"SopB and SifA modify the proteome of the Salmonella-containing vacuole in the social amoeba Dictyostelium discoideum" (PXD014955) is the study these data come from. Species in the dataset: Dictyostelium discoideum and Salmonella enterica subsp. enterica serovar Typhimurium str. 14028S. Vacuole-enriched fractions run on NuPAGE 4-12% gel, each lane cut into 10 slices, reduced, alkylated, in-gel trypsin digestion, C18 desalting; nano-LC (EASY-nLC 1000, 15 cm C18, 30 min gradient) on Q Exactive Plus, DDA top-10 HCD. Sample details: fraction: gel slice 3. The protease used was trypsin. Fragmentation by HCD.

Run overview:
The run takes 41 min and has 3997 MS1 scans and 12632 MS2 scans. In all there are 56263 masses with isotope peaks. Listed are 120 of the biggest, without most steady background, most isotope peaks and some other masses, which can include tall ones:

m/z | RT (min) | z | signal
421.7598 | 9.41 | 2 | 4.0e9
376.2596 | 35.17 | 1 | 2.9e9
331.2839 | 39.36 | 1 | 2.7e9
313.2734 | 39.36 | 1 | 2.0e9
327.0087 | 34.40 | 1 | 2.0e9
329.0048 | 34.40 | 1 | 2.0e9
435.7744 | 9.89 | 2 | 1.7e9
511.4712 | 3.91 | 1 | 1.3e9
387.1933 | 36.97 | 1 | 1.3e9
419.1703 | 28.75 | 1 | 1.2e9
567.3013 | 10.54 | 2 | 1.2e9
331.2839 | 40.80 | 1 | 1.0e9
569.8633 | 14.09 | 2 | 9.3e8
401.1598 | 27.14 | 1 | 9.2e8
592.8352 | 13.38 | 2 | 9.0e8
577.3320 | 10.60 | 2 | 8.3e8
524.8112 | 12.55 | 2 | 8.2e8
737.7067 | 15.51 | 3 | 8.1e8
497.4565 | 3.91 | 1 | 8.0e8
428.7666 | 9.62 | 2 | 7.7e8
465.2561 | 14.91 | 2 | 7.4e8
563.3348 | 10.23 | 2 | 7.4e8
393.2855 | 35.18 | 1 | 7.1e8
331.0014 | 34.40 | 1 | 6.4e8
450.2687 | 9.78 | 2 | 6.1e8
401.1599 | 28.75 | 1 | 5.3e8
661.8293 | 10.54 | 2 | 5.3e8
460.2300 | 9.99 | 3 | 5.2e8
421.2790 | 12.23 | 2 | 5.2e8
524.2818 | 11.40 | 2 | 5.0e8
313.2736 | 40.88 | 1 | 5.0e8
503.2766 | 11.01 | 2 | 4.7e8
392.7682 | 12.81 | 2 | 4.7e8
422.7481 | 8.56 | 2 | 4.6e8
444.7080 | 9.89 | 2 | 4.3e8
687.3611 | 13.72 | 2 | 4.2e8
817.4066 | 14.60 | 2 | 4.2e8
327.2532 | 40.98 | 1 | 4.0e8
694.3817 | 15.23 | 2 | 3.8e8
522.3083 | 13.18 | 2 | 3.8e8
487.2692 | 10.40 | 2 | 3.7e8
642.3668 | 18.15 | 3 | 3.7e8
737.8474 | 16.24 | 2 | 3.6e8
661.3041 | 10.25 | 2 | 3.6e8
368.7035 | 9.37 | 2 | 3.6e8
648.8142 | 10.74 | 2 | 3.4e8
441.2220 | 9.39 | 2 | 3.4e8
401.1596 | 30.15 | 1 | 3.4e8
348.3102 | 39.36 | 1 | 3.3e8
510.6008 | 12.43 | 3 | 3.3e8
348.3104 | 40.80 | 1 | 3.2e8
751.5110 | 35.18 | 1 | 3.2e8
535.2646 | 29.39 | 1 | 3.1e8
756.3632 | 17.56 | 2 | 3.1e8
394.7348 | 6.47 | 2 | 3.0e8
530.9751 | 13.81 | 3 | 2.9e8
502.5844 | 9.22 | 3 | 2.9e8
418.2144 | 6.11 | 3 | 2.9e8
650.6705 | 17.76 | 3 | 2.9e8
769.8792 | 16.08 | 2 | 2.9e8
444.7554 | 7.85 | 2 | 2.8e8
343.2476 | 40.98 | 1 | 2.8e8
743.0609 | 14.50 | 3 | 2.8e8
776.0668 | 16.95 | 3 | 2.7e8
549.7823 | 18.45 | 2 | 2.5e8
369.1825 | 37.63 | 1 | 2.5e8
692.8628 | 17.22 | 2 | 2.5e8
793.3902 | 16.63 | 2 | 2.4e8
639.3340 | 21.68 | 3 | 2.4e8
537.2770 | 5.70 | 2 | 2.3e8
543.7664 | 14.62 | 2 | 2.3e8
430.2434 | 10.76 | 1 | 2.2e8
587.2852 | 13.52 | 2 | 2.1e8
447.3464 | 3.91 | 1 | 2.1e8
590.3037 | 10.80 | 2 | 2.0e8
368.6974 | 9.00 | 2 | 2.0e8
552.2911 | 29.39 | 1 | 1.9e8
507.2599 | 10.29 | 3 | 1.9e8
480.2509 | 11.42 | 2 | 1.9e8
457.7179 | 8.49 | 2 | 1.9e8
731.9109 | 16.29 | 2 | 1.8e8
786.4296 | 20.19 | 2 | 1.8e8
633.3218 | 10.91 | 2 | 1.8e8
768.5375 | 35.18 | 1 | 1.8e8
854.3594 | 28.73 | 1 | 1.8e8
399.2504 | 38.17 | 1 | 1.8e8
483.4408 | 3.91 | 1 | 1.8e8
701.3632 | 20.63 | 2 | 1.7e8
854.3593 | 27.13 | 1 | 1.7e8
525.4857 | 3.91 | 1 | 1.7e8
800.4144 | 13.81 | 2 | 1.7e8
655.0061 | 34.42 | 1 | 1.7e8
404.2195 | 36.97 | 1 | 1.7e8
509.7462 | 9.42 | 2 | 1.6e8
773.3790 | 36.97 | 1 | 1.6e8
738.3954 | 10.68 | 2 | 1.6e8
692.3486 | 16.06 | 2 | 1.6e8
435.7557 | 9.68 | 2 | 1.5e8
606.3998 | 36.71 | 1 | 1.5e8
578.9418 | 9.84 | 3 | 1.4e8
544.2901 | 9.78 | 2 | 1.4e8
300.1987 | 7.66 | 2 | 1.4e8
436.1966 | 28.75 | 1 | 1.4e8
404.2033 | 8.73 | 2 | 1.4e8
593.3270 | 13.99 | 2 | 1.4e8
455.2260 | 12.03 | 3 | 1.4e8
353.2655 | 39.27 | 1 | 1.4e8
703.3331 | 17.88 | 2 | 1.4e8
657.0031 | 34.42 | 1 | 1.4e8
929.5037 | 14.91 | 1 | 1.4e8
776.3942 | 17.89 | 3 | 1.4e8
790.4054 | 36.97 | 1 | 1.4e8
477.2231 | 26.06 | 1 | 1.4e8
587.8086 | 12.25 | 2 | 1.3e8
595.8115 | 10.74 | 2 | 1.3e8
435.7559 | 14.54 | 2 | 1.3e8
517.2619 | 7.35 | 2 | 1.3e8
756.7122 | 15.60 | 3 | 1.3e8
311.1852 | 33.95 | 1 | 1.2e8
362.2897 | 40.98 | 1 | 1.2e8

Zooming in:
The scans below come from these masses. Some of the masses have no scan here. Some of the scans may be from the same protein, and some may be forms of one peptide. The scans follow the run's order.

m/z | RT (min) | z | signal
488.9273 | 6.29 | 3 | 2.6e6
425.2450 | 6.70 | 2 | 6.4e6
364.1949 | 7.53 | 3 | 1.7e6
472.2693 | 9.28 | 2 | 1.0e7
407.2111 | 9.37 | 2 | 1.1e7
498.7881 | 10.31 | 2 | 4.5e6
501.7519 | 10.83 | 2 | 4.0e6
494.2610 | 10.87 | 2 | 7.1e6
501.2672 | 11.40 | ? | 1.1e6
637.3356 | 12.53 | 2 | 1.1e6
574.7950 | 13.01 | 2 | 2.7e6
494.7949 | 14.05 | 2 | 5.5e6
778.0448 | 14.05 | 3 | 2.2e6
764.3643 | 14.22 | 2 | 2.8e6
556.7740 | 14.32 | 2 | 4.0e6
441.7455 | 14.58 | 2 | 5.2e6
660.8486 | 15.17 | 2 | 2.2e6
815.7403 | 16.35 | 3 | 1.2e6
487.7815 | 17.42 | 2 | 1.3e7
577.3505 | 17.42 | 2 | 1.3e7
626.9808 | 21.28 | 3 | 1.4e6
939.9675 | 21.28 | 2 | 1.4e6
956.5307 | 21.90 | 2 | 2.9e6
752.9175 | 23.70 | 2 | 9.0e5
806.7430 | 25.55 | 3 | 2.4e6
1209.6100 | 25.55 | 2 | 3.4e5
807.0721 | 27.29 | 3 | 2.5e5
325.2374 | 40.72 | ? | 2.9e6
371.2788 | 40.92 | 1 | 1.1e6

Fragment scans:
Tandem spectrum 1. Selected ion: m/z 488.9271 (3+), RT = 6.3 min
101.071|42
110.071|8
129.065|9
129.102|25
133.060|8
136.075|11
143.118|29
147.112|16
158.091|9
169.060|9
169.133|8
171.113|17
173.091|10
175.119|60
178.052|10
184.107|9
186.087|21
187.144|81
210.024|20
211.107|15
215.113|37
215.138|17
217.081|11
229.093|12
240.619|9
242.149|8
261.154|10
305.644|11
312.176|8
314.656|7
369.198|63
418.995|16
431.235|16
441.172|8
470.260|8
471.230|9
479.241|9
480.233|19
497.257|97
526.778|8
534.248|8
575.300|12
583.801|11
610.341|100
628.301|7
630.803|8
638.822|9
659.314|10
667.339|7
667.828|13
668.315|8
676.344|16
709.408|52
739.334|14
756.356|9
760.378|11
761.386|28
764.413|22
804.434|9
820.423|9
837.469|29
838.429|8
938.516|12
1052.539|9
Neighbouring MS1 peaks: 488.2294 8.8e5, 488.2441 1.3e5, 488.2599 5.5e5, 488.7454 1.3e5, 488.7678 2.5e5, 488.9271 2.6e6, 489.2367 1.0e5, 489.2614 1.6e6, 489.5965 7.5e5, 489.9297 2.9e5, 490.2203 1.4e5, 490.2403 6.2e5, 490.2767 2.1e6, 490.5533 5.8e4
Peptide: LGQNNTQVLQGHR (almost certain, 99%)
Matched peaks: immonium Q (101.071); immonium H (110.071); a2 (143.118); y1-NH3 (158.091); b2 (171.113); y1 (175.119); int(GQ) (186.087); int(NN) (229.093); y4-NH3++ (240.619); int(LQ) (242.149); y2 (312.176); y3 (369.198); y4-NH3 (480.233); y4 (497.257); y9++ (526.778); y10-NH3++ (575.300); y10++ (583.801); y5 (610.341); b6 (628.301); y11-H2O++ (638.822); y12-H2O++ (667.339); y12-NH3++ (667.828); y12++ (676.344); y6 (709.408); b7-NH3 (739.334); b7 (756.356); y7 (837.469); y8 (938.516)

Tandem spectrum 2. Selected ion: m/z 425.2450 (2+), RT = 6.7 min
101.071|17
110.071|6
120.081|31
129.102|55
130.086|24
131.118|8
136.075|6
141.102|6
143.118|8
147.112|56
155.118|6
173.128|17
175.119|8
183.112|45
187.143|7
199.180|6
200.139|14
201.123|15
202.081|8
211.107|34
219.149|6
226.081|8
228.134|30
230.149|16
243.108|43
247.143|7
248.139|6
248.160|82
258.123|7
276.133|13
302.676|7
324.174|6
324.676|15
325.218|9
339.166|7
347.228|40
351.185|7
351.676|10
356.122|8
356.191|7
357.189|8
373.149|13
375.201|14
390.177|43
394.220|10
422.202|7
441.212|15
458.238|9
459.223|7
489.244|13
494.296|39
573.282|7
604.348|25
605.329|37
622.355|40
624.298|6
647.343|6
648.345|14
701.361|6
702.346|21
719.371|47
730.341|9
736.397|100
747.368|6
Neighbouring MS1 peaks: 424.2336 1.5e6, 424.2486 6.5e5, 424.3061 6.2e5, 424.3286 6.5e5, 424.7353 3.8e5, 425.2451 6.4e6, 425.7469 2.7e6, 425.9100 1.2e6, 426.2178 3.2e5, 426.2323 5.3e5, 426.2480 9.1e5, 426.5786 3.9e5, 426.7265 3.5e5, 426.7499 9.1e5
Peptide: LNQFVTK (almost certain, 99%)
Matched peaks: immonium Q (101.071); immonium F (120.081); y1-H2O (129.102); y1-NH3 (130.086); y1 (147.112); int(VT-CO) (173.128); int(VT-H2O) (183.112); a2 (200.139); int(VT) (201.123); b2-NH3 (211.107); int(FV-CO) (219.149); b2 (228.134); y2-H2O (230.149); int(NQ) (243.108); int(FV) (247.143); int(QF-CO) (248.139); y2 (248.160); int(QF) (276.133); y5-H2O++ (302.676); b3-NH3 (339.166); y3 (347.228); b3 (356.191); int(QFV) (375.201); int(NQF) (390.177); int(NQFV) (489.244); y4 (494.296); y5-H2O (604.348); y5-NH3 (605.329); y5 (622.355); y6-NH3 (719.371); y6 (736.397)

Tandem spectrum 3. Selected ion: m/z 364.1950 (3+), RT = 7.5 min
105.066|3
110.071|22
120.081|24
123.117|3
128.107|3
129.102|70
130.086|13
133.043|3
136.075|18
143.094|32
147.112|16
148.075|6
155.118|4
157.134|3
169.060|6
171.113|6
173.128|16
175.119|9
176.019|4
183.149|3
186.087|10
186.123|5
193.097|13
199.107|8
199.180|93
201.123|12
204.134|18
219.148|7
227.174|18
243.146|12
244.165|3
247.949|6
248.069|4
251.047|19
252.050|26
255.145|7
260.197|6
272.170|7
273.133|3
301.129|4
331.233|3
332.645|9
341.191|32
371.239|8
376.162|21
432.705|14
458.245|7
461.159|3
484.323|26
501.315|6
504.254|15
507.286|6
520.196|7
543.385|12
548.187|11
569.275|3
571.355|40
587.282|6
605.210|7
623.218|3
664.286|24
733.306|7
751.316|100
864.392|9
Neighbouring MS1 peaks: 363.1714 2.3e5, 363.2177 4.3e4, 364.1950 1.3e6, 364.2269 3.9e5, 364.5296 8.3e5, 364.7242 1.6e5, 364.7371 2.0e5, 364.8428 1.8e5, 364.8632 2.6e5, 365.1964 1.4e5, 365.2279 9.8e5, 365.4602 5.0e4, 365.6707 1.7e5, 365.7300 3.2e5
Peptide: ILLSC(+57.02)YHGK (almost certain, 99%)
Matched peaks: immonium H (110.071); y1-H2O (129.102); y1-NH3 (130.086); immonium C(cam) (133.043); immonium Y (136.075); y1 (147.112); int(LS-CO) (173.128); y2-H2O (186.123); a2 (199.180); int(LS) (201.123); y2 (204.134); b2 (227.174); int(SC(+57.02)) (248.069); int(YH-CO) (273.133); int(YH) (301.129); y5++ (332.645); y3 (341.191); y6++ (376.162); y7++ (432.705); int(C(+57.02)YH) (461.159); y4 (504.254); int(SC(+57.02)YH) (548.187); y5 (664.286); y6-H2O (733.306); y6 (751.316); y7 (864.392)

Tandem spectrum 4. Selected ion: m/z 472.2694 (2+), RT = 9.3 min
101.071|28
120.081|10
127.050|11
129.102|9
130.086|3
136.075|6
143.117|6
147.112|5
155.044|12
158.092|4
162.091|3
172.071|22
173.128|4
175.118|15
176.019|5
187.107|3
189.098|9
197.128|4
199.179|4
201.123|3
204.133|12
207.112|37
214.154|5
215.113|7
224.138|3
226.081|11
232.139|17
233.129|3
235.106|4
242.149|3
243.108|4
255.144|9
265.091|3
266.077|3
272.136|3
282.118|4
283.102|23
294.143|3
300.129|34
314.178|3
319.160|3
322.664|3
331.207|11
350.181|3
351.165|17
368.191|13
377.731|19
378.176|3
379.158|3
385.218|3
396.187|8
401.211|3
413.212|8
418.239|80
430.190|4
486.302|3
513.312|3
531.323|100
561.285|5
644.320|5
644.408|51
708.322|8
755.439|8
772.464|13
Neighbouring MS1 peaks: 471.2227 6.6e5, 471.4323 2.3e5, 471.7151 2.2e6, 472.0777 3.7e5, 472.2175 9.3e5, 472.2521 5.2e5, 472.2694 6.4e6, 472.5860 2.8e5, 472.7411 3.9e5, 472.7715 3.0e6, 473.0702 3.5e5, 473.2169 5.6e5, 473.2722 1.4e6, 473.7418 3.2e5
Peptide: GNQLISVGR (almost certain, 99%)
Matched peaks: immonium Q (101.071); b2-NH3 (155.044); y1-NH3 (158.092); b2 (172.071); int(IS-CO) (173.128); y1 (175.118); int(SV) (187.107); int(IS) (201.123); int(QL-CO) (214.154); y2-NH3 (215.113); y2 (232.139); int(QL) (242.149); int(NQ) (243.108); a3 (272.136); b3-H2O (282.118); b3-NH3 (283.102); b3 (300.129); y3-NH3 (314.178); y3 (331.207); y7-H2O++ (377.731); a4 (385.218); b4-NH3 (396.187); y4-NH3 (401.211); b4 (413.212); y4 (418.239); y5-H2O (513.312); y5 (531.323); y6 (644.408); y7-NH3 (755.439); y7 (772.464)

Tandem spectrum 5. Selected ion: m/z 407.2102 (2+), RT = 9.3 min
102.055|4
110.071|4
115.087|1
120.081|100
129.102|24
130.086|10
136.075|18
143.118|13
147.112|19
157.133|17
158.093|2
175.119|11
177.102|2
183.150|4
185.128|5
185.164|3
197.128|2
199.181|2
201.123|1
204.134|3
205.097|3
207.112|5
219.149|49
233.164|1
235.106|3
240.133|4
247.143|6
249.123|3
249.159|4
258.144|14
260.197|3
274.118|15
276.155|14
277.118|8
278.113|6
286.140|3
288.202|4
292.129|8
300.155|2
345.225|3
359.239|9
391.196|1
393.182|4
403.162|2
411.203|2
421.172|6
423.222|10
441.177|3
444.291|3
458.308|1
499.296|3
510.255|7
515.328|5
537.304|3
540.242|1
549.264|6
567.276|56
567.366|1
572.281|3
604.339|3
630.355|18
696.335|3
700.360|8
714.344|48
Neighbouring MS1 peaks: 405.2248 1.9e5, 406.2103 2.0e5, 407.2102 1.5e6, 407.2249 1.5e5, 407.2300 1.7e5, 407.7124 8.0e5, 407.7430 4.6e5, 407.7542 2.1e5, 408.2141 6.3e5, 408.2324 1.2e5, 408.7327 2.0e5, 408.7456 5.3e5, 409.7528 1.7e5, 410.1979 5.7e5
Peptide: VFGSFEK (almost certain, 99%)
Matched peaks: immonium E (102.055); immonium F (120.081); y1-H2O (129.102); y1-NH3 (130.086); y1 (147.112); int(FG-CO) (177.102); int(FG) (205.097); int(SF-CO) (207.112); a2 (219.149); int(SF) (235.106); b2 (247.143); int(FE-CO) (249.123); y2-H2O (258.144); int(FGS-H2O) (274.118); y2 (276.155); int(FE) (277.118); int(FGS) (292.129); b4 (391.196); int(GSFE) (421.172); y3 (423.222); y4 (510.255); y5-H2O (549.264); y5 (567.276); y6-H2O (696.335); y6 (714.344)

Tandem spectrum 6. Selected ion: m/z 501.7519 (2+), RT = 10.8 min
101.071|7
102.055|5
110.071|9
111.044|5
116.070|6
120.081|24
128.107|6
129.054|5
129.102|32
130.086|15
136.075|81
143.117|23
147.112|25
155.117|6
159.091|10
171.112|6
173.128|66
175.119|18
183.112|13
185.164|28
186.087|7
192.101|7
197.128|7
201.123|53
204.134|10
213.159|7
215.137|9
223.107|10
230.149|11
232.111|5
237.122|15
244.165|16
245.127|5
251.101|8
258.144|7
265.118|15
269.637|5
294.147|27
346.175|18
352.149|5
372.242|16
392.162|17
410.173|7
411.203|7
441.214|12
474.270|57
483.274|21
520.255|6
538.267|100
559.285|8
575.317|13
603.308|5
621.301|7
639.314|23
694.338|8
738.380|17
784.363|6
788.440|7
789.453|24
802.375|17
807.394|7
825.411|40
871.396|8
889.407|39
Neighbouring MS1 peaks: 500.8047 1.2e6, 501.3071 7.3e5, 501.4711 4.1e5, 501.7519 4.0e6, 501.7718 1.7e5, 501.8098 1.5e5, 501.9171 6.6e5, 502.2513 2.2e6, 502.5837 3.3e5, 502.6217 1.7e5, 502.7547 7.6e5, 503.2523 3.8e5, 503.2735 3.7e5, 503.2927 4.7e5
Peptide: ISYTPFM(+15.99)K (almost certain, 99%)
Matched peaks: immonium F (120.081); y1-H2O (129.102); y1-NH3 (130.086); immonium Y (136.075); y1 (147.112); a2 (173.128); b2-H2O (183.112); b2 (201.123); int(SY-CO) (223.107); y2-CH4SO (230.149); int(YT-CO) (237.122); int(PF) (245.127); int(SY) (251.101); int(YT) (265.118); y4++ (269.637); y2 (294.147); b3-H2O (346.175); int(SYT) (352.149); int(PFM(+15.99)) (392.162); y3 (441.214); y4-CH4SO (474.270); y4-H2O (520.255); y4 (538.267); y5-CH4SO (575.317); y5-H2O (621.301); y5 (639.314); y6-CH4SO (738.380); y6-H2O (784.363); y6 (802.375); y7-CH4SO (825.411); y7-H2O (871.396); y7 (889.407)

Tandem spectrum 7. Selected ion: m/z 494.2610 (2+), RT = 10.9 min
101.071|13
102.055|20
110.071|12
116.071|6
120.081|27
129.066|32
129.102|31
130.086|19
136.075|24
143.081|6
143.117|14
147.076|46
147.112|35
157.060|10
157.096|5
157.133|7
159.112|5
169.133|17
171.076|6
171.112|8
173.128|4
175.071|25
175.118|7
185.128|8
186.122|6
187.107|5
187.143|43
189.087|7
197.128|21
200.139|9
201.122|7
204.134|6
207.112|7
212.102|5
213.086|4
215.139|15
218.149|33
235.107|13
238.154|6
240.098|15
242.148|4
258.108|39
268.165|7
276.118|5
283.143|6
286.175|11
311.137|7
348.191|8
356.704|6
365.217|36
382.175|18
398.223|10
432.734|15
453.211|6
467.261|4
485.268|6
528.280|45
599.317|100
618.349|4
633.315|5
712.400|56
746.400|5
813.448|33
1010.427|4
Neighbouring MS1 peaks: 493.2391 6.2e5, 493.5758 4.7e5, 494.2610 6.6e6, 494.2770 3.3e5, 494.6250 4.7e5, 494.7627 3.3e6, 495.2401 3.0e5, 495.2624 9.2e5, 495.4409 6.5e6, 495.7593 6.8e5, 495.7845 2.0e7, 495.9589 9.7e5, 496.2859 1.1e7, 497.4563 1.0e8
Peptide: SSTLAYFAK (almost certain, 99%)
Matched peaks: immonium F (120.081); y1-H2O (129.102); y1-NH3 (130.086); immonium Y (136.075); a2 (147.076); y1 (147.112); b2-H2O (157.060); int(LA-CO) (157.133); int(ST-H2O) (171.076); b2 (175.071); int(LA) (185.128); int(TL-CO) (187.143); int(ST) (189.087); int(TL-H2O) (197.128); y2-H2O (200.139); y2-NH3 (201.122); int(AY-CO) (207.112); int(TL) (215.139); y2 (218.149); int(AY) (235.107); b3-H2O (258.108); int(TLA-H2O) (268.165); b3 (276.118); int(YF-CO) (283.143); int(TLA) (286.175); int(YF) (311.137); y3-NH3 (348.191); y6++ (356.704); y3 (365.217); int(AYF) (382.175); y7-H2O++ (398.223); int(AYFA) (453.211); y4 (528.280); y5 (599.317); y6 (712.400); y7 (813.448)

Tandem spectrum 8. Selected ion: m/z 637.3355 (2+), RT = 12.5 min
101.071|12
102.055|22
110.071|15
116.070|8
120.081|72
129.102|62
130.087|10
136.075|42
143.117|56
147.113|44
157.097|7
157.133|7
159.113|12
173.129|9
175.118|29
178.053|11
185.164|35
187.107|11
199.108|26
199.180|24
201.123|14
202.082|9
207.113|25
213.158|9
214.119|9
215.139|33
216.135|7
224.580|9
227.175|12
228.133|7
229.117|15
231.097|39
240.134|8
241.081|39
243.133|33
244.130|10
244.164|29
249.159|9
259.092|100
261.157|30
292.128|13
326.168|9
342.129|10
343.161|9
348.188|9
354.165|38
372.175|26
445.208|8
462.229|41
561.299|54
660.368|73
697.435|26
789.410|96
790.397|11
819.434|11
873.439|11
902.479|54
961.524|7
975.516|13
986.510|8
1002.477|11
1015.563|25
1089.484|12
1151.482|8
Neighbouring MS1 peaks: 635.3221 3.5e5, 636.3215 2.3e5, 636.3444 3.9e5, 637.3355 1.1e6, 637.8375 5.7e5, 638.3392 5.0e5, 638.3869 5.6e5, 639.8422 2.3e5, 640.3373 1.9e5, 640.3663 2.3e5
Peptide: EELLEVVNSNK (almost certain, 99%)
Matched peaks: a1 (102.055); y1-H2O (129.102); y1-NH3 (130.087); y1 (147.113); int(LL-CO) (199.180); int(EV-CO) (201.123); int(NS) (202.082); int(VN) (214.119); int(EL-CO) (215.139); int(LL) (227.175); int(EV) (229.117); a2 (231.097); b2-H2O (241.081); int(EL) (243.133); y2-NH3 (244.130); b2 (259.092); y2 (261.157); y3 (348.188); b3-H2O (354.165); b3 (372.175); y4-NH3 (445.208); y4 (462.229); y5 (561.299); y6 (660.368); y7 (789.410)

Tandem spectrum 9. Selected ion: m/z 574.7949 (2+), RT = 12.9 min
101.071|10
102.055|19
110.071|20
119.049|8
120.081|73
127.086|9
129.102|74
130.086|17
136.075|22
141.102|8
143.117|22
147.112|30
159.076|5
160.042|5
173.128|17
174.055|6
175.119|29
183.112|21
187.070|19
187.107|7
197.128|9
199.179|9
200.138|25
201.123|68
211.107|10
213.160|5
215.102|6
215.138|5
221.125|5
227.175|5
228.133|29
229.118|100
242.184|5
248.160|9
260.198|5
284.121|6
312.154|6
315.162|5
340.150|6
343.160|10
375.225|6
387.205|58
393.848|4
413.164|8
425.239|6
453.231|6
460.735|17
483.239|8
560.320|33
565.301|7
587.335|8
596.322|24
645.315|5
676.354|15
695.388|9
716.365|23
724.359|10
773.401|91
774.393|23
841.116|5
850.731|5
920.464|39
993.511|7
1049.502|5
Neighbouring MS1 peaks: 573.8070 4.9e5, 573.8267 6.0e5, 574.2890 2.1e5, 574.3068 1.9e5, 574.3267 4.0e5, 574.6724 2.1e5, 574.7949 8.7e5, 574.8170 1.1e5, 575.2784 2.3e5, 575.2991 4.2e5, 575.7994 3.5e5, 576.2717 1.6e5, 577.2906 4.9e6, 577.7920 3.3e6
Peptide: VEFPGEELTK (almost certain, 99%)
Matched peaks: immonium E (102.055); immonium F (120.081); y1-H2O (129.102); y1-NH3 (130.086); y1 (147.112); int(GE-CO) (159.076); int(GE) (187.070); int(LT-H2O) (197.128); a2 (201.123); b2-H2O (211.107); int(LT) (215.138); b2 (229.118); y2 (248.160); int(PGE) (284.121); y7++ (387.205); int(PGEE) (413.164); y8++ (460.735); y6 (676.354); y7 (773.401); y8 (920.464); y9 (1049.502)

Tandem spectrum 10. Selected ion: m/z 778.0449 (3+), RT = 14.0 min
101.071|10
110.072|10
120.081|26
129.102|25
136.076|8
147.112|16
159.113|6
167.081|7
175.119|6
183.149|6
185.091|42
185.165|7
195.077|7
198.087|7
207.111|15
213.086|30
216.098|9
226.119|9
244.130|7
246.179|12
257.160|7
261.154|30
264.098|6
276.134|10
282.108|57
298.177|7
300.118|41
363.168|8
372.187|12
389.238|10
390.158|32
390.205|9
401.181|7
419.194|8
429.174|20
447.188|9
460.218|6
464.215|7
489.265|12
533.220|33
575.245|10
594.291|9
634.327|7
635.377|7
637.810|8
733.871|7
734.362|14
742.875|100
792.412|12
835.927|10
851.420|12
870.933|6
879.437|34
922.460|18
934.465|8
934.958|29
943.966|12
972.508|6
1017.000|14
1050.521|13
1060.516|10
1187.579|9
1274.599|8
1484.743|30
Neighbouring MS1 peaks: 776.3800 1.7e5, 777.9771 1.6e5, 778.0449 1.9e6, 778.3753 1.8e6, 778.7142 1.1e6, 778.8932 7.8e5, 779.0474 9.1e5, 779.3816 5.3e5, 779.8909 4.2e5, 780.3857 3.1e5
Peptide: DPSFQSSVPLSHQASFQVENK (almost certain, 99%)
Matched peaks: immonium Q (101.071); immonium H (110.072); immonium F (120.081); y1-H2O (129.102); y1 (147.112); a2 (185.091); b2-H2O (195.077); int(QS-H2O) (198.087); b2 (213.086); int(QS) (216.098); y2-NH3 (244.130); y2 (261.154); int(FQ) (276.134); b3-H2O (282.108); int(PLS) (298.177); b3 (300.118); int(SFQ) (363.168); y3-H2O (372.187); a4 (419.194); b4-H2O (429.174); b4 (447.188); int(PSFQ) (460.218); y4 (489.265); b5 (575.245); y10++ (594.291); int(PLSHQA) (634.327); y11++ (637.810); y13-H2O++ (733.871); y13-NH3++ (734.362); y13++ (742.875); y14++ (792.412); y15++ (835.927); y7 (851.420); y16-NH3++ (870.933); y16++ (879.437); y8 (922.460); y17-H2O++ (934.465); y17-NH3++ (934.958); y18++ (1017.000); y9 (1050.521); y19++ (1060.516); y10 (1187.579); y11 (1274.599); y13 (1484.743)

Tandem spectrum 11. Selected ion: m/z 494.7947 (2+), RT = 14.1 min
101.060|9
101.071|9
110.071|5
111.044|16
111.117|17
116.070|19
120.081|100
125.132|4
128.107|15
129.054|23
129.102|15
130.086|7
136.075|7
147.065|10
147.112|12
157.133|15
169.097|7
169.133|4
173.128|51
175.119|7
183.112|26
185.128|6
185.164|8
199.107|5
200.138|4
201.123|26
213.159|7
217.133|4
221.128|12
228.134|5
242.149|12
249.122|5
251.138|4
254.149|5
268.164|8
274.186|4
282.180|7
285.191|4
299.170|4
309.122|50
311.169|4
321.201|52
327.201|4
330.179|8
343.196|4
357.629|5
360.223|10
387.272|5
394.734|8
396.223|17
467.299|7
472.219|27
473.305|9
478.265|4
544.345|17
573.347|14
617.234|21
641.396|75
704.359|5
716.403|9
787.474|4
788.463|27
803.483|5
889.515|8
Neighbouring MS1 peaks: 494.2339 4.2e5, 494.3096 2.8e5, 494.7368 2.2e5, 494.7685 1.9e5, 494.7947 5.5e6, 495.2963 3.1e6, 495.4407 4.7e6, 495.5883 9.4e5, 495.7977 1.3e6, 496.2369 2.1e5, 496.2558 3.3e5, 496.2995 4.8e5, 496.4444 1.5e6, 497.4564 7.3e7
Peptide: VTFPALNVK (almost certain, 99%)
Matched peaks: immonium F (120.081); y1-H2O (129.102); y1-NH3 (130.086); y1 (147.112); int(AL-CO) (157.133); int(PA) (169.097); a2 (173.128); b2-H2O (183.112); int(AL) (185.128); int(LN-CO) (200.138); b2 (201.123); int(TF-CO) (221.128); int(LN) (228.134); int(TF) (249.122); int(PAL) (282.180); int(ALN) (299.170); y6++ (321.201); int(LNV) (327.201); b3-H2O (330.179); y3-NH3 (343.196); y3 (360.223); y7++ (394.734); int(PALN) (396.223); y4 (473.305); y5 (544.345); y6 (641.396); y7 (788.463); y8 (889.515)

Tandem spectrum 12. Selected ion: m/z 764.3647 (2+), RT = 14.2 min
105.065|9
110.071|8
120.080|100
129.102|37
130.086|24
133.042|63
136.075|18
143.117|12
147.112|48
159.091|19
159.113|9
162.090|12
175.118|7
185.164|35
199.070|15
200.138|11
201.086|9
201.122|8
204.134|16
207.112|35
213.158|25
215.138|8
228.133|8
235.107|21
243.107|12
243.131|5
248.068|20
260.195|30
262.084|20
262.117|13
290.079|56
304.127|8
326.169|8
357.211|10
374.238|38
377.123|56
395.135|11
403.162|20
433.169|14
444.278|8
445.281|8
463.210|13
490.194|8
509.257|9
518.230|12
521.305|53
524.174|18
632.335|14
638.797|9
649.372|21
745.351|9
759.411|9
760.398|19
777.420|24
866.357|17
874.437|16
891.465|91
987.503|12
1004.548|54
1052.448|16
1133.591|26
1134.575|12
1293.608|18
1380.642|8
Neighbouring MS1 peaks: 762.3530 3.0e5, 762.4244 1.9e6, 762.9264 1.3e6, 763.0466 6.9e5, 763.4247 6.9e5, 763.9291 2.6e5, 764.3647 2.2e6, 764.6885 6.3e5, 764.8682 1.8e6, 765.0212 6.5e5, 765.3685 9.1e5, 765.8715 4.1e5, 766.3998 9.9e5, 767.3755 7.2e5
Peptide: FSC(+57.02)ELNQQFNLK (almost certain, 99%)
Matched peaks: immonium F (120.080); y1-H2O (129.102); y1-NH3 (130.086); immonium C(cam) (133.042); y1 (147.112); int(LN-CO) (200.138); a2 (207.112); int(EL-CO) (215.138); int(LN) (228.133); b2 (235.107); int(NQ) (243.107); int(EL) (243.131); int(SC(+57.02)) (248.068); y2 (260.195); int(C(+57.02)E-CO) (262.084); int(FN) (262.117); int(C(+57.02)E) (290.079); y3-NH3 (357.211); y3 (374.238); b3-H2O (377.123); b3 (395.135); int(C(+57.02)EL) (403.162); int(SC(+57.02)EL) (490.194); int(NQQF) (518.230); y4 (521.305); b4 (524.174); y5-NH3 (632.335); y10-NH3++ (638.797); y5 (649.372); y6-NH3 (760.398); y6 (777.420); y7-NH3 (874.437); y7 (891.465); y8 (1004.548); y9 (1133.591); y10 (1293.608); y11 (1380.642)

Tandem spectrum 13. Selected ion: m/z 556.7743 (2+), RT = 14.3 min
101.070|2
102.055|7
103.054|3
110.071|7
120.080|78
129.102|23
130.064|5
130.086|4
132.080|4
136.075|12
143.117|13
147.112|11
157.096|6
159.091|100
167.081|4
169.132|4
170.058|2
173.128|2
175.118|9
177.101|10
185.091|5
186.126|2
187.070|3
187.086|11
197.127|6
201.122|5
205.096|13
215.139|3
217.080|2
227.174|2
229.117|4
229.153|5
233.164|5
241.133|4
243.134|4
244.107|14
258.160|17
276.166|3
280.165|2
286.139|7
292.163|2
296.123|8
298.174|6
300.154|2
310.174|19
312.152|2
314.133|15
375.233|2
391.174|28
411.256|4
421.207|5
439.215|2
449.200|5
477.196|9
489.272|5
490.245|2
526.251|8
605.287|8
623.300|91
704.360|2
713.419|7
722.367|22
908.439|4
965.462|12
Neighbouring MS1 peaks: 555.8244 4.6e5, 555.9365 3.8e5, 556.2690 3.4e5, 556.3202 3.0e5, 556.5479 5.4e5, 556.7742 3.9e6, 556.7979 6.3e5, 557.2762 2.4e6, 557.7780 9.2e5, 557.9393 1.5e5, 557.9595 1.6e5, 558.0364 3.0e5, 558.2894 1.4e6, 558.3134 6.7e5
Peptide: FGWVPSEYK (almost certain, 99%)
Matched peaks: immonium E (102.055); immonium F (120.080); y1-H2O (129.102); y1-NH3 (130.086); immonium Y (136.075); y1 (147.112); int(PS-CO) (157.096); immonium W (159.091); int(PS-H2O) (167.081); int(VP-CO) (169.132); a2 (177.101); int(PS) (185.091); b2-H2O (187.086); int(VP) (197.127); b2 (205.096); int(SE) (217.080); int(GW) (244.107); y2-H2O (292.163); int(PSE-H2O) (296.123); y2 (310.174); y5++ (312.152); int(PSE) (314.133); b3 (391.174); y3-H2O (421.207); y3 (439.215); int(PSEY) (477.196); b4 (490.245); y4 (526.251); y5-H2O (605.287); y5 (623.300); y6-H2O (704.360); y6 (722.367); y7 (908.439); y8 (965.462)

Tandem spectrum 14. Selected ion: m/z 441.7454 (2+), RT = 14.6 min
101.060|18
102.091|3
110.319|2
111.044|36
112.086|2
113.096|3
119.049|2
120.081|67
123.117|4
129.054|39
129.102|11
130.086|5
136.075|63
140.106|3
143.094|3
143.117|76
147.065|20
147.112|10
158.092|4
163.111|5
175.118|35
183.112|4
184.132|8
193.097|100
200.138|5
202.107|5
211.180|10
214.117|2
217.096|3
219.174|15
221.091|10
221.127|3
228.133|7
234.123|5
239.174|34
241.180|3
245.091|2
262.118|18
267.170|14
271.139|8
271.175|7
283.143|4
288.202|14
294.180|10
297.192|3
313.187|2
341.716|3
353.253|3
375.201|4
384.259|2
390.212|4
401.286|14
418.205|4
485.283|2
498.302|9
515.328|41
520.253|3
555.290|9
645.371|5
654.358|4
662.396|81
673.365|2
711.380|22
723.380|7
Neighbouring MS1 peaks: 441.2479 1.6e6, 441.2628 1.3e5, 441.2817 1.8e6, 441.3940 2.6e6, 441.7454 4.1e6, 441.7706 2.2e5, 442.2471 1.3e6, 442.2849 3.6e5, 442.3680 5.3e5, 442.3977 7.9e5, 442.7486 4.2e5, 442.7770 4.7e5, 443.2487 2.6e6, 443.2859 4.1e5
Peptide: GYFNILR (highly likely, 90%)
Matched peaks: immonium R-NH3 (112.086); immonium F (120.081); immonium Y (136.075); y1-NH3 (158.092); y1 (175.118); a2 (193.097); int(NI-CO) (200.138); b2 (221.091); int(NI) (228.133); int(FN-CO) (234.123); int(FN) (262.118); y2-NH3 (271.175); y2 (288.202); int(FNI) (375.201); y3-NH3 (384.259); y3 (401.286); y4-NH3 (498.302); y4 (515.328); y5-NH3 (645.371); y5 (662.396)

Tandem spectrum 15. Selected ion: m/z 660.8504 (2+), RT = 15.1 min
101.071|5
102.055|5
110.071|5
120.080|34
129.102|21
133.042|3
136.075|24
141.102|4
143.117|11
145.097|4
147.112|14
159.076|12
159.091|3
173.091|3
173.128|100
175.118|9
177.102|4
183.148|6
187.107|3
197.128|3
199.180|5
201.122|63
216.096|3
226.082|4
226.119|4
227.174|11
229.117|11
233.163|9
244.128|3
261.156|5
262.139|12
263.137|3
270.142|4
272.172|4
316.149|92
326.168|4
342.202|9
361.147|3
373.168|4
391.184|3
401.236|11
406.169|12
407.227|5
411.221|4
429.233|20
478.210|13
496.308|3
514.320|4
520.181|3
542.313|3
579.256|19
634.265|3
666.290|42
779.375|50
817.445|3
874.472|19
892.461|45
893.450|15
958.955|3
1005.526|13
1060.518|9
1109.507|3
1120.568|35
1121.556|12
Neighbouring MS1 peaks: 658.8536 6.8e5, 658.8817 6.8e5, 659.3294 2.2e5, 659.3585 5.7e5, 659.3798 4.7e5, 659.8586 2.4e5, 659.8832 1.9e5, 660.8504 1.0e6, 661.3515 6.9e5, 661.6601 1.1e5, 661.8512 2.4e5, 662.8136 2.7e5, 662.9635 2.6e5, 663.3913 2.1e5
Peptide: SLDILLSTSEDK (almost certain, 99%)
Matched peaks: immonium E (102.055); y1-H2O (129.102); y1 (147.112); a2 (173.128); int(IL-CO) (199.180); b2 (201.122); int(IL) (227.174); int(LD) (229.117); y2-H2O (244.128); y2 (262.139); b3 (316.149); int(LDI) (342.202); y3-H2O (373.168); y3 (391.184); a4 (401.236); b4-H2O (411.221); b4 (429.233); y4 (478.210); a5 (514.320); b5 (542.313); y5 (579.256); y6 (666.290); y7 (779.375); y8 (892.461); y10 (1120.568)

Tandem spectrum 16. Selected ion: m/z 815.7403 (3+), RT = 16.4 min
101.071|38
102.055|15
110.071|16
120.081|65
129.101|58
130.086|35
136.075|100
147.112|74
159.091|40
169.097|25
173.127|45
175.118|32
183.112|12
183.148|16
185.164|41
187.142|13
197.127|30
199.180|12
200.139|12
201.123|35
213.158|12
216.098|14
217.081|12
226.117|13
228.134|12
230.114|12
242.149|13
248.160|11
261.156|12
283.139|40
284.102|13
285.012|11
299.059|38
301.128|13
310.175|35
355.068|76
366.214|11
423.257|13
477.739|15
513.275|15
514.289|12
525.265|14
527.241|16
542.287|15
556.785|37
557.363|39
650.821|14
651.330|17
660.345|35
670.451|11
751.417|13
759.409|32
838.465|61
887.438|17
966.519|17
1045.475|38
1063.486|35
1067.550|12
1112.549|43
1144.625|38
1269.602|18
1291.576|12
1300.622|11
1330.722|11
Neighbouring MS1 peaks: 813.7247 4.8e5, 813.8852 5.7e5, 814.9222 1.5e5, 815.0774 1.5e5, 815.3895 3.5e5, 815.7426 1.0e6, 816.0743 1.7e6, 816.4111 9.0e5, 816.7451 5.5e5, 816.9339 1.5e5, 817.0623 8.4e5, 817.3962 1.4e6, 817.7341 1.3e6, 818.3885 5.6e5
Peptide: VLYHFVGC(+57.02)SIDSTQSTNILYK (almost certain, 99%)
Matched peaks: immonium Q (101.071); immonium H (110.071); immonium F (120.081); y1-H2O (129.101); y1-NH3 (130.086); immonium Y (136.075); y1 (147.112); a2 (185.164); b2 (213.158); y2 (310.175); y3 (423.257); b4 (513.275); b5 (660.345); b6 (759.409); y7 (838.465); y8 (966.519); b9-H2O (1045.475); b9 (1063.486)

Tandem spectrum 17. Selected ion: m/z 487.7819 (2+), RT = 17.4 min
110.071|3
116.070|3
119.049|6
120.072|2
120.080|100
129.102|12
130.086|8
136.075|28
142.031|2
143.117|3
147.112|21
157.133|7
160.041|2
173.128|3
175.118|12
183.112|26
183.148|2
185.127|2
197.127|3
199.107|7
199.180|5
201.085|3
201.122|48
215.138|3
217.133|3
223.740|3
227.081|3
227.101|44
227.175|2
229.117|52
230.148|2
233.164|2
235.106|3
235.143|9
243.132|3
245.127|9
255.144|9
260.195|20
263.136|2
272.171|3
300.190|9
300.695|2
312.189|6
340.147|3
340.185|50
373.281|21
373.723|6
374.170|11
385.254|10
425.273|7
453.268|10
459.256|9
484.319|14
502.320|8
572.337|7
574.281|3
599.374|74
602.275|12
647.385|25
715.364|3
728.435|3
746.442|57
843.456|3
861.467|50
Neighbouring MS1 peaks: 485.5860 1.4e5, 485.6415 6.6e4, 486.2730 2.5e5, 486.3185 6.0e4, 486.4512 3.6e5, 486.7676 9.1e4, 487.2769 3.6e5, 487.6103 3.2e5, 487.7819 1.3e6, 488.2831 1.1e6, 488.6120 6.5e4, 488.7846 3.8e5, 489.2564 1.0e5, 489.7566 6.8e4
Peptide: IDFPEILK (almost certain, 99%)
Matched peaks: immonium F (120.080); y1-H2O (129.102); y1-NH3 (130.086); y1 (147.112); int(PE-CO) (199.107); int(IL-CO) (199.180); a2 (201.122); int(EI-CO) (215.138); int(FP-CO) (217.133); int(PE) (227.101); int(IL) (227.175); b2 (229.117); int(EI) (243.132); int(FP) (245.127); y2 (260.195); y5++ (300.190); int(PEI) (340.185); y3 (373.281); y6++ (373.723); int(FPE) (374.170); int(PEIL) (453.268); y4 (502.320); a5 (574.281); y5 (599.374); b5 (602.275); b6 (715.364); y6-H2O (728.435); y6 (746.442); y7-H2O (843.456); y7 (861.467)

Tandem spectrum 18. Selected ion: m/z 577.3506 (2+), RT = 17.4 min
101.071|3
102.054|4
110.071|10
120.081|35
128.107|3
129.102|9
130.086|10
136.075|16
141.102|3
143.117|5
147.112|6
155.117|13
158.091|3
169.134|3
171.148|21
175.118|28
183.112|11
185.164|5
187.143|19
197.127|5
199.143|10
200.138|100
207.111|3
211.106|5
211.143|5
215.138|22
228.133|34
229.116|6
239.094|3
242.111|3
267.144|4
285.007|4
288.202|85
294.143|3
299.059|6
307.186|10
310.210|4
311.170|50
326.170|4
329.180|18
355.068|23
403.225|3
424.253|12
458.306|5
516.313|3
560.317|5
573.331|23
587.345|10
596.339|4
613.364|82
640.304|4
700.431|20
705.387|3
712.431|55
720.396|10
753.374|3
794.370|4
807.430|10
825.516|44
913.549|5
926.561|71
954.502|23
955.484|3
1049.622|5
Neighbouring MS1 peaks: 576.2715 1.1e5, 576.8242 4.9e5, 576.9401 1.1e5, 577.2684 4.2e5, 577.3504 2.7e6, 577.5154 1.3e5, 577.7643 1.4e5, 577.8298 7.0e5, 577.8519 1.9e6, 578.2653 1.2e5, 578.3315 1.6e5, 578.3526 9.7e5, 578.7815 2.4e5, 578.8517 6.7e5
Peptide: NLTIVPIDLR (almost certain, 99%)
Matched peaks: y1-NH3 (158.091); int(VP-CO) (169.134); y1 (175.118); int(LT-CO) (187.143); int(VP) (197.127); a2 (200.138); b2-NH3 (211.106); int(PI) (211.143); int(LT) (215.138); b2 (228.133); int(ID) (229.116); y2 (288.202); y5++ (307.186); int(IVP) (310.210); b3-H2O (311.170); int(PID) (326.170); b3 (329.180); y3 (403.225); b4-H2O (424.253); y4 (516.313); y5-NH3 (596.339); y5 (613.364); y6 (712.431); y7 (825.516); y8 (926.561)

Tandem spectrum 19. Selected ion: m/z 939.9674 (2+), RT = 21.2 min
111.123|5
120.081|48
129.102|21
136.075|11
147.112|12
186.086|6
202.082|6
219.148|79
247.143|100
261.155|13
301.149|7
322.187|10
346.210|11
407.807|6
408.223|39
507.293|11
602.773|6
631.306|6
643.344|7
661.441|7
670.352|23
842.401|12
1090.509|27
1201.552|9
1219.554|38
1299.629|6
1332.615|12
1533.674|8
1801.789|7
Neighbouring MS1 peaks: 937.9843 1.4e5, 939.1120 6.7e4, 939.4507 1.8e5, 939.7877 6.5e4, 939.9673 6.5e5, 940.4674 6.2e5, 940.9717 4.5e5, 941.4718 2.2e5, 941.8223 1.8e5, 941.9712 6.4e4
Peptide: VFVSNLETFGDYVFNK (almost certain, 99%)
Matched peaks: immonium F (120.081); y1-H2O (129.102); immonium Y (136.075); y1 (147.112); int(SN) (202.082); a2 (219.148); b2 (247.143); y2 (261.155); int(VSN) (301.149); b3 (346.210); y3 (408.223); y4 (507.293); b6-NH3 (643.344); y5 (670.352); y7 (842.401); y9 (1090.509); y10-H2O (1201.552); y10 (1219.554)

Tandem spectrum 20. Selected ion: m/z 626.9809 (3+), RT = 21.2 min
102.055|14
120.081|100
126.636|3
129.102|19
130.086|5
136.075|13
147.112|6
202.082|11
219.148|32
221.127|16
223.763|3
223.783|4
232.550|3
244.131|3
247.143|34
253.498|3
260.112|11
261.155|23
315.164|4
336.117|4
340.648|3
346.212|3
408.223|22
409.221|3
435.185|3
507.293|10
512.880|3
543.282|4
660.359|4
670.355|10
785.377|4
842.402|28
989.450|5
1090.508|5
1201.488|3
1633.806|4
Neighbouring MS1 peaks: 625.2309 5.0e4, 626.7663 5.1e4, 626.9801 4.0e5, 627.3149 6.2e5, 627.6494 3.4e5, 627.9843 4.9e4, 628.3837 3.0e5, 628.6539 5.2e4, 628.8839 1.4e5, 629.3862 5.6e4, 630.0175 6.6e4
The same neutral mass as scan 19, at another charge and at about the same time. Recurring here: scan 19's b3, y1, y2, y3, y4, y5, y7 and y9.
Peptide: VFVSNLETFGDYVFNK (almost certain, 99%)
Matched peaks: immonium E (102.055); immonium F (120.081); y1-H2O (129.102); y1-NH3 (130.086); immonium Y (136.075); y1 (147.112); int(SN) (202.082); a2 (219.148); y2-NH3 (244.131); b2 (247.143); y2 (261.155); int(SNL) (315.164); int(GDY) (336.117); b3 (346.212); y3 (408.223); int(ETFG) (435.185); y4 (507.293); y5 (670.355); y6 (785.377); y7 (842.402); y9 (1090.508)

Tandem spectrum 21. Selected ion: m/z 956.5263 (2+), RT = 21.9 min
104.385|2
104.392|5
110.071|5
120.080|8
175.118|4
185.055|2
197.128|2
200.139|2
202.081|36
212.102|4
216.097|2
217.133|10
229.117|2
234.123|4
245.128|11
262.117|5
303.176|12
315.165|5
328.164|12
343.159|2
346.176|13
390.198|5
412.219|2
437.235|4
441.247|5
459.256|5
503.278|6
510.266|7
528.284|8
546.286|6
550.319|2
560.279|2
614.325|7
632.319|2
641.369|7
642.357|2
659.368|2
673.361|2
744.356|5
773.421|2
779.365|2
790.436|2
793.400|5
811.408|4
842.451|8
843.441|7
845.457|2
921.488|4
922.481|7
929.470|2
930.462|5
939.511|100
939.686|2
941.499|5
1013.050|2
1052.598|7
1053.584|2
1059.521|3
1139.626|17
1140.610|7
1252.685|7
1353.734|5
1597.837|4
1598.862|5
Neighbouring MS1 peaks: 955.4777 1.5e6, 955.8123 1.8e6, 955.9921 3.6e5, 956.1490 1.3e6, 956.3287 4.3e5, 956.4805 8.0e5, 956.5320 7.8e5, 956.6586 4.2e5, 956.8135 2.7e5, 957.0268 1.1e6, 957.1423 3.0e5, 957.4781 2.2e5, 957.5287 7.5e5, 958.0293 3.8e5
Peptide: SNIPFTLSLPPLEINEK (almost certain, 99%)
Matched peaks: immonium F (120.080); b2-NH3 (185.055); b2 (202.081); int(PF-CO) (217.133); int(PF) (245.128); b3 (315.165); int(PFT-H2O) (328.164); int(PFT) (346.176); y3 (390.198); b4 (412.219); int(PPLE) (437.235); int(IPFT) (459.256); y4 (503.278); int(PPLEI) (550.319); y5 (632.319); b7 (773.421); y14-H2O++ (790.436); y7 (842.451); y8-H2O (921.488); y8-NH3 (922.481); y8 (939.511); y9 (1052.598); y10 (1139.626)

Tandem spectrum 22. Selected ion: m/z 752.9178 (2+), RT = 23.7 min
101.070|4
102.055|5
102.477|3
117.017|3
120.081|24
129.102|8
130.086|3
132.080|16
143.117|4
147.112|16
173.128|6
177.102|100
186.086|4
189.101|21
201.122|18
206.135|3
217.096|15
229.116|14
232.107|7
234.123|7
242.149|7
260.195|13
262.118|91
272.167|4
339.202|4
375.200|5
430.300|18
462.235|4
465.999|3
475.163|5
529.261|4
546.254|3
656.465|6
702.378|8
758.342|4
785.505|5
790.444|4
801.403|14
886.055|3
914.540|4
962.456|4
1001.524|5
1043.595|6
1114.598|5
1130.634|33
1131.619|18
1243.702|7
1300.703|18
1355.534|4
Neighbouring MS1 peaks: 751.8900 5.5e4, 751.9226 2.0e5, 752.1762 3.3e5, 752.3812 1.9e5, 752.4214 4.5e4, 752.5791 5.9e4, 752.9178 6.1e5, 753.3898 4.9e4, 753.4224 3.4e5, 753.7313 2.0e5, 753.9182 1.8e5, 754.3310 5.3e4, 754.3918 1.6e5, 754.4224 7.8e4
Peptide: (+57.02)-FGLSEEELLGLLK (more likely than not, 70%)
Matched peaks: immonium E (102.055); immonium F (120.081); y1-H2O (129.102); y1-NH3 (130.086); y1 (147.112); int(LS-CO) (173.128); a1 (177.102); int(LS) (201.122); a2 (234.123); y2 (260.195); b2 (262.118); b3 (375.200); y4 (430.300); b4 (462.235); int(SEEE) (475.163); y6 (656.465); y7 (785.505); y8 (914.540); b8 (962.456); y9 (1043.595); y10 (1130.634); y11 (1243.702); y12 (1300.703)

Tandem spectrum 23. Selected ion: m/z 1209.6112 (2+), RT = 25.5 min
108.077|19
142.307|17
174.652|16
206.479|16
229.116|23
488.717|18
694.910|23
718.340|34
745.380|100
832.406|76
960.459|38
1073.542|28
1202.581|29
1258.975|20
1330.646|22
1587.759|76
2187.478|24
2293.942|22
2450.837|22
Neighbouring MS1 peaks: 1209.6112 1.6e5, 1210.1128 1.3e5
Peptide: DLVENFIGSLQEIQSPSLSGER (highly likely, 90%)
Matched peaks: b2 (229.116); b6 (718.340); y7 (745.380); y8 (832.406); y9 (960.459); y10 (1073.542); y11 (1202.581); y12 (1330.646); y15 (1587.759)

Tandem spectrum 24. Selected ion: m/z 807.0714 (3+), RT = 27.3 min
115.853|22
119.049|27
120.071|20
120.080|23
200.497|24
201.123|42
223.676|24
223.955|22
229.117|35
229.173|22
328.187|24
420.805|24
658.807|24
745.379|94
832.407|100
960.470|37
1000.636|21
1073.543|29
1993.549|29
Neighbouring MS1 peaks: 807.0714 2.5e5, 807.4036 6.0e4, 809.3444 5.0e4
Against scan 23, the neutral mass is about 0.98 Da heavier. The peaks in common include scan 23's b2, y7, y9 and y10.
Peptide: DLVEN(+0.98)FIGSLQEIQSPSLSGER (more likely than not, 70%); alternatively DLVENFIGSLQ(+0.98)EIQSPSLSGER (less likely, 15%)
Matched peaks under the best match: immonium F (120.080); a2 (201.123); b2 (229.117); b3 (328.187); y7 (745.379); b7 (832.407); y9 (960.470); y10 (1073.543)

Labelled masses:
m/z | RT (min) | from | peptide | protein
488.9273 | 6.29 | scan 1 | LGQNNTQVLQGHR | NACHT domain-containing protein (Q54CE3)
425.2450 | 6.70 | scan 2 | LNQFVTK | NACHT domain-containing protein (Q54CE3)
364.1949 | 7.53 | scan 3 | ILLSC(+57.02)YHGK | NACHT domain-containing protein (Q54CE3)
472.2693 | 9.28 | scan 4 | GNQLISVGR | NACHT domain-containing protein (Q54CE3)
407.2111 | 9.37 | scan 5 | VFGSFEK | NACHT domain-containing protein (Q54CE3)
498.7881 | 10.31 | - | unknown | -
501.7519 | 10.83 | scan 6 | ISYTPFM(+15.99)K | NACHT domain-containing protein (Q54CE3)
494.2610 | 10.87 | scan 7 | SSTLAYFAK | NACHT domain-containing protein (Q54CE3)
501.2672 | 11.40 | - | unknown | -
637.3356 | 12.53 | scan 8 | EELLEVVNSNK | NACHT domain-containing protein (Q54CE3)
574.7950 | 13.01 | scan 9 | VEFPGEELTK | NACHT domain-containing protein (Q54CE3)
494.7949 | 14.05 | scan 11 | VTFPALNVK | NACHT domain-containing protein (Q54CE3)
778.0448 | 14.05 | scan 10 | DPSFQSSVPLSHQASFQVENK | NACHT domain-containing protein (Q54CE3)
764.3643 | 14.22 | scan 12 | FSC(+57.02)ELNQQFNLK | NACHT domain-containing protein (Q54CE3)
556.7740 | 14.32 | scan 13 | FGWVPSEYK | NACHT domain-containing protein (Q54CE3)
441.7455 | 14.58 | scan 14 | GYFNILR | NACHT domain-containing protein (Q54CE3)
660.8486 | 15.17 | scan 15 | SLDILLSTSEDK | NACHT domain-containing protein (Q54CE3)
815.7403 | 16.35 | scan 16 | VLYHFVGC(+57.02)SIDSTQSTNILYK | NACHT domain-containing protein (Q54CE3)
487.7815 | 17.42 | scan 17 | IDFPEILK | NACHT domain-containing protein (Q54CE3)
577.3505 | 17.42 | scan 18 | NLTIVPIDLR | NACHT domain-containing protein (Q54CE3)
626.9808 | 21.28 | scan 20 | VFVSNLETFGDYVFNK | NACHT domain-containing protein (Q54CE3)
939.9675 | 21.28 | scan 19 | VFVSNLETFGDYVFNK | NACHT domain-containing protein (Q54CE3)
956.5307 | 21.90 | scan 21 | SNIPFTLSLPPLEINEK | NACHT domain-containing protein (Q54CE3)
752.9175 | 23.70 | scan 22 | (+57.02)-FGLSEEELLGLLK (uncertain) | NACHT domain-containing protein (Q54CE3), if the peptide is right
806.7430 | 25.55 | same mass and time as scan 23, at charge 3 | DLVENFIGSLQEIQSPSLSGER | NACHT domain-containing protein (Q54CE3)
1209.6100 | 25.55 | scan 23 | DLVENFIGSLQEIQSPSLSGER | NACHT domain-containing protein (Q54CE3)
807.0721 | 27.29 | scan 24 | DLVEN(+0.98)FIGSLQEIQSPSLSGER (uncertain) | NACHT domain-containing protein (Q54CE3)
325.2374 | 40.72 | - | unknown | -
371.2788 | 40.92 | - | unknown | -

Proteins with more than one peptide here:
- Scans 1, 2, 3, 4, 5, 6, 7, 8, 9, 10, 11, 12, 13, 14, 15, 16, 17, 18, 19, 20, 21, 23 and 24: 21 peptides of NACHT domain-containing protein (DDB_G0293032, Q54CE3). These scans cover residues 4-13, 25-32, 34-44, 179-187, 192-201, 236-244, 286-306, 344-359, 431-439, 451-483, 495-502, 544-552, 562-578, 622-635, 836-857, 992-1000, 1223-1235, 1246-1257 and 1417-1423 of its 1565 residues. Scan 22 may belong here too.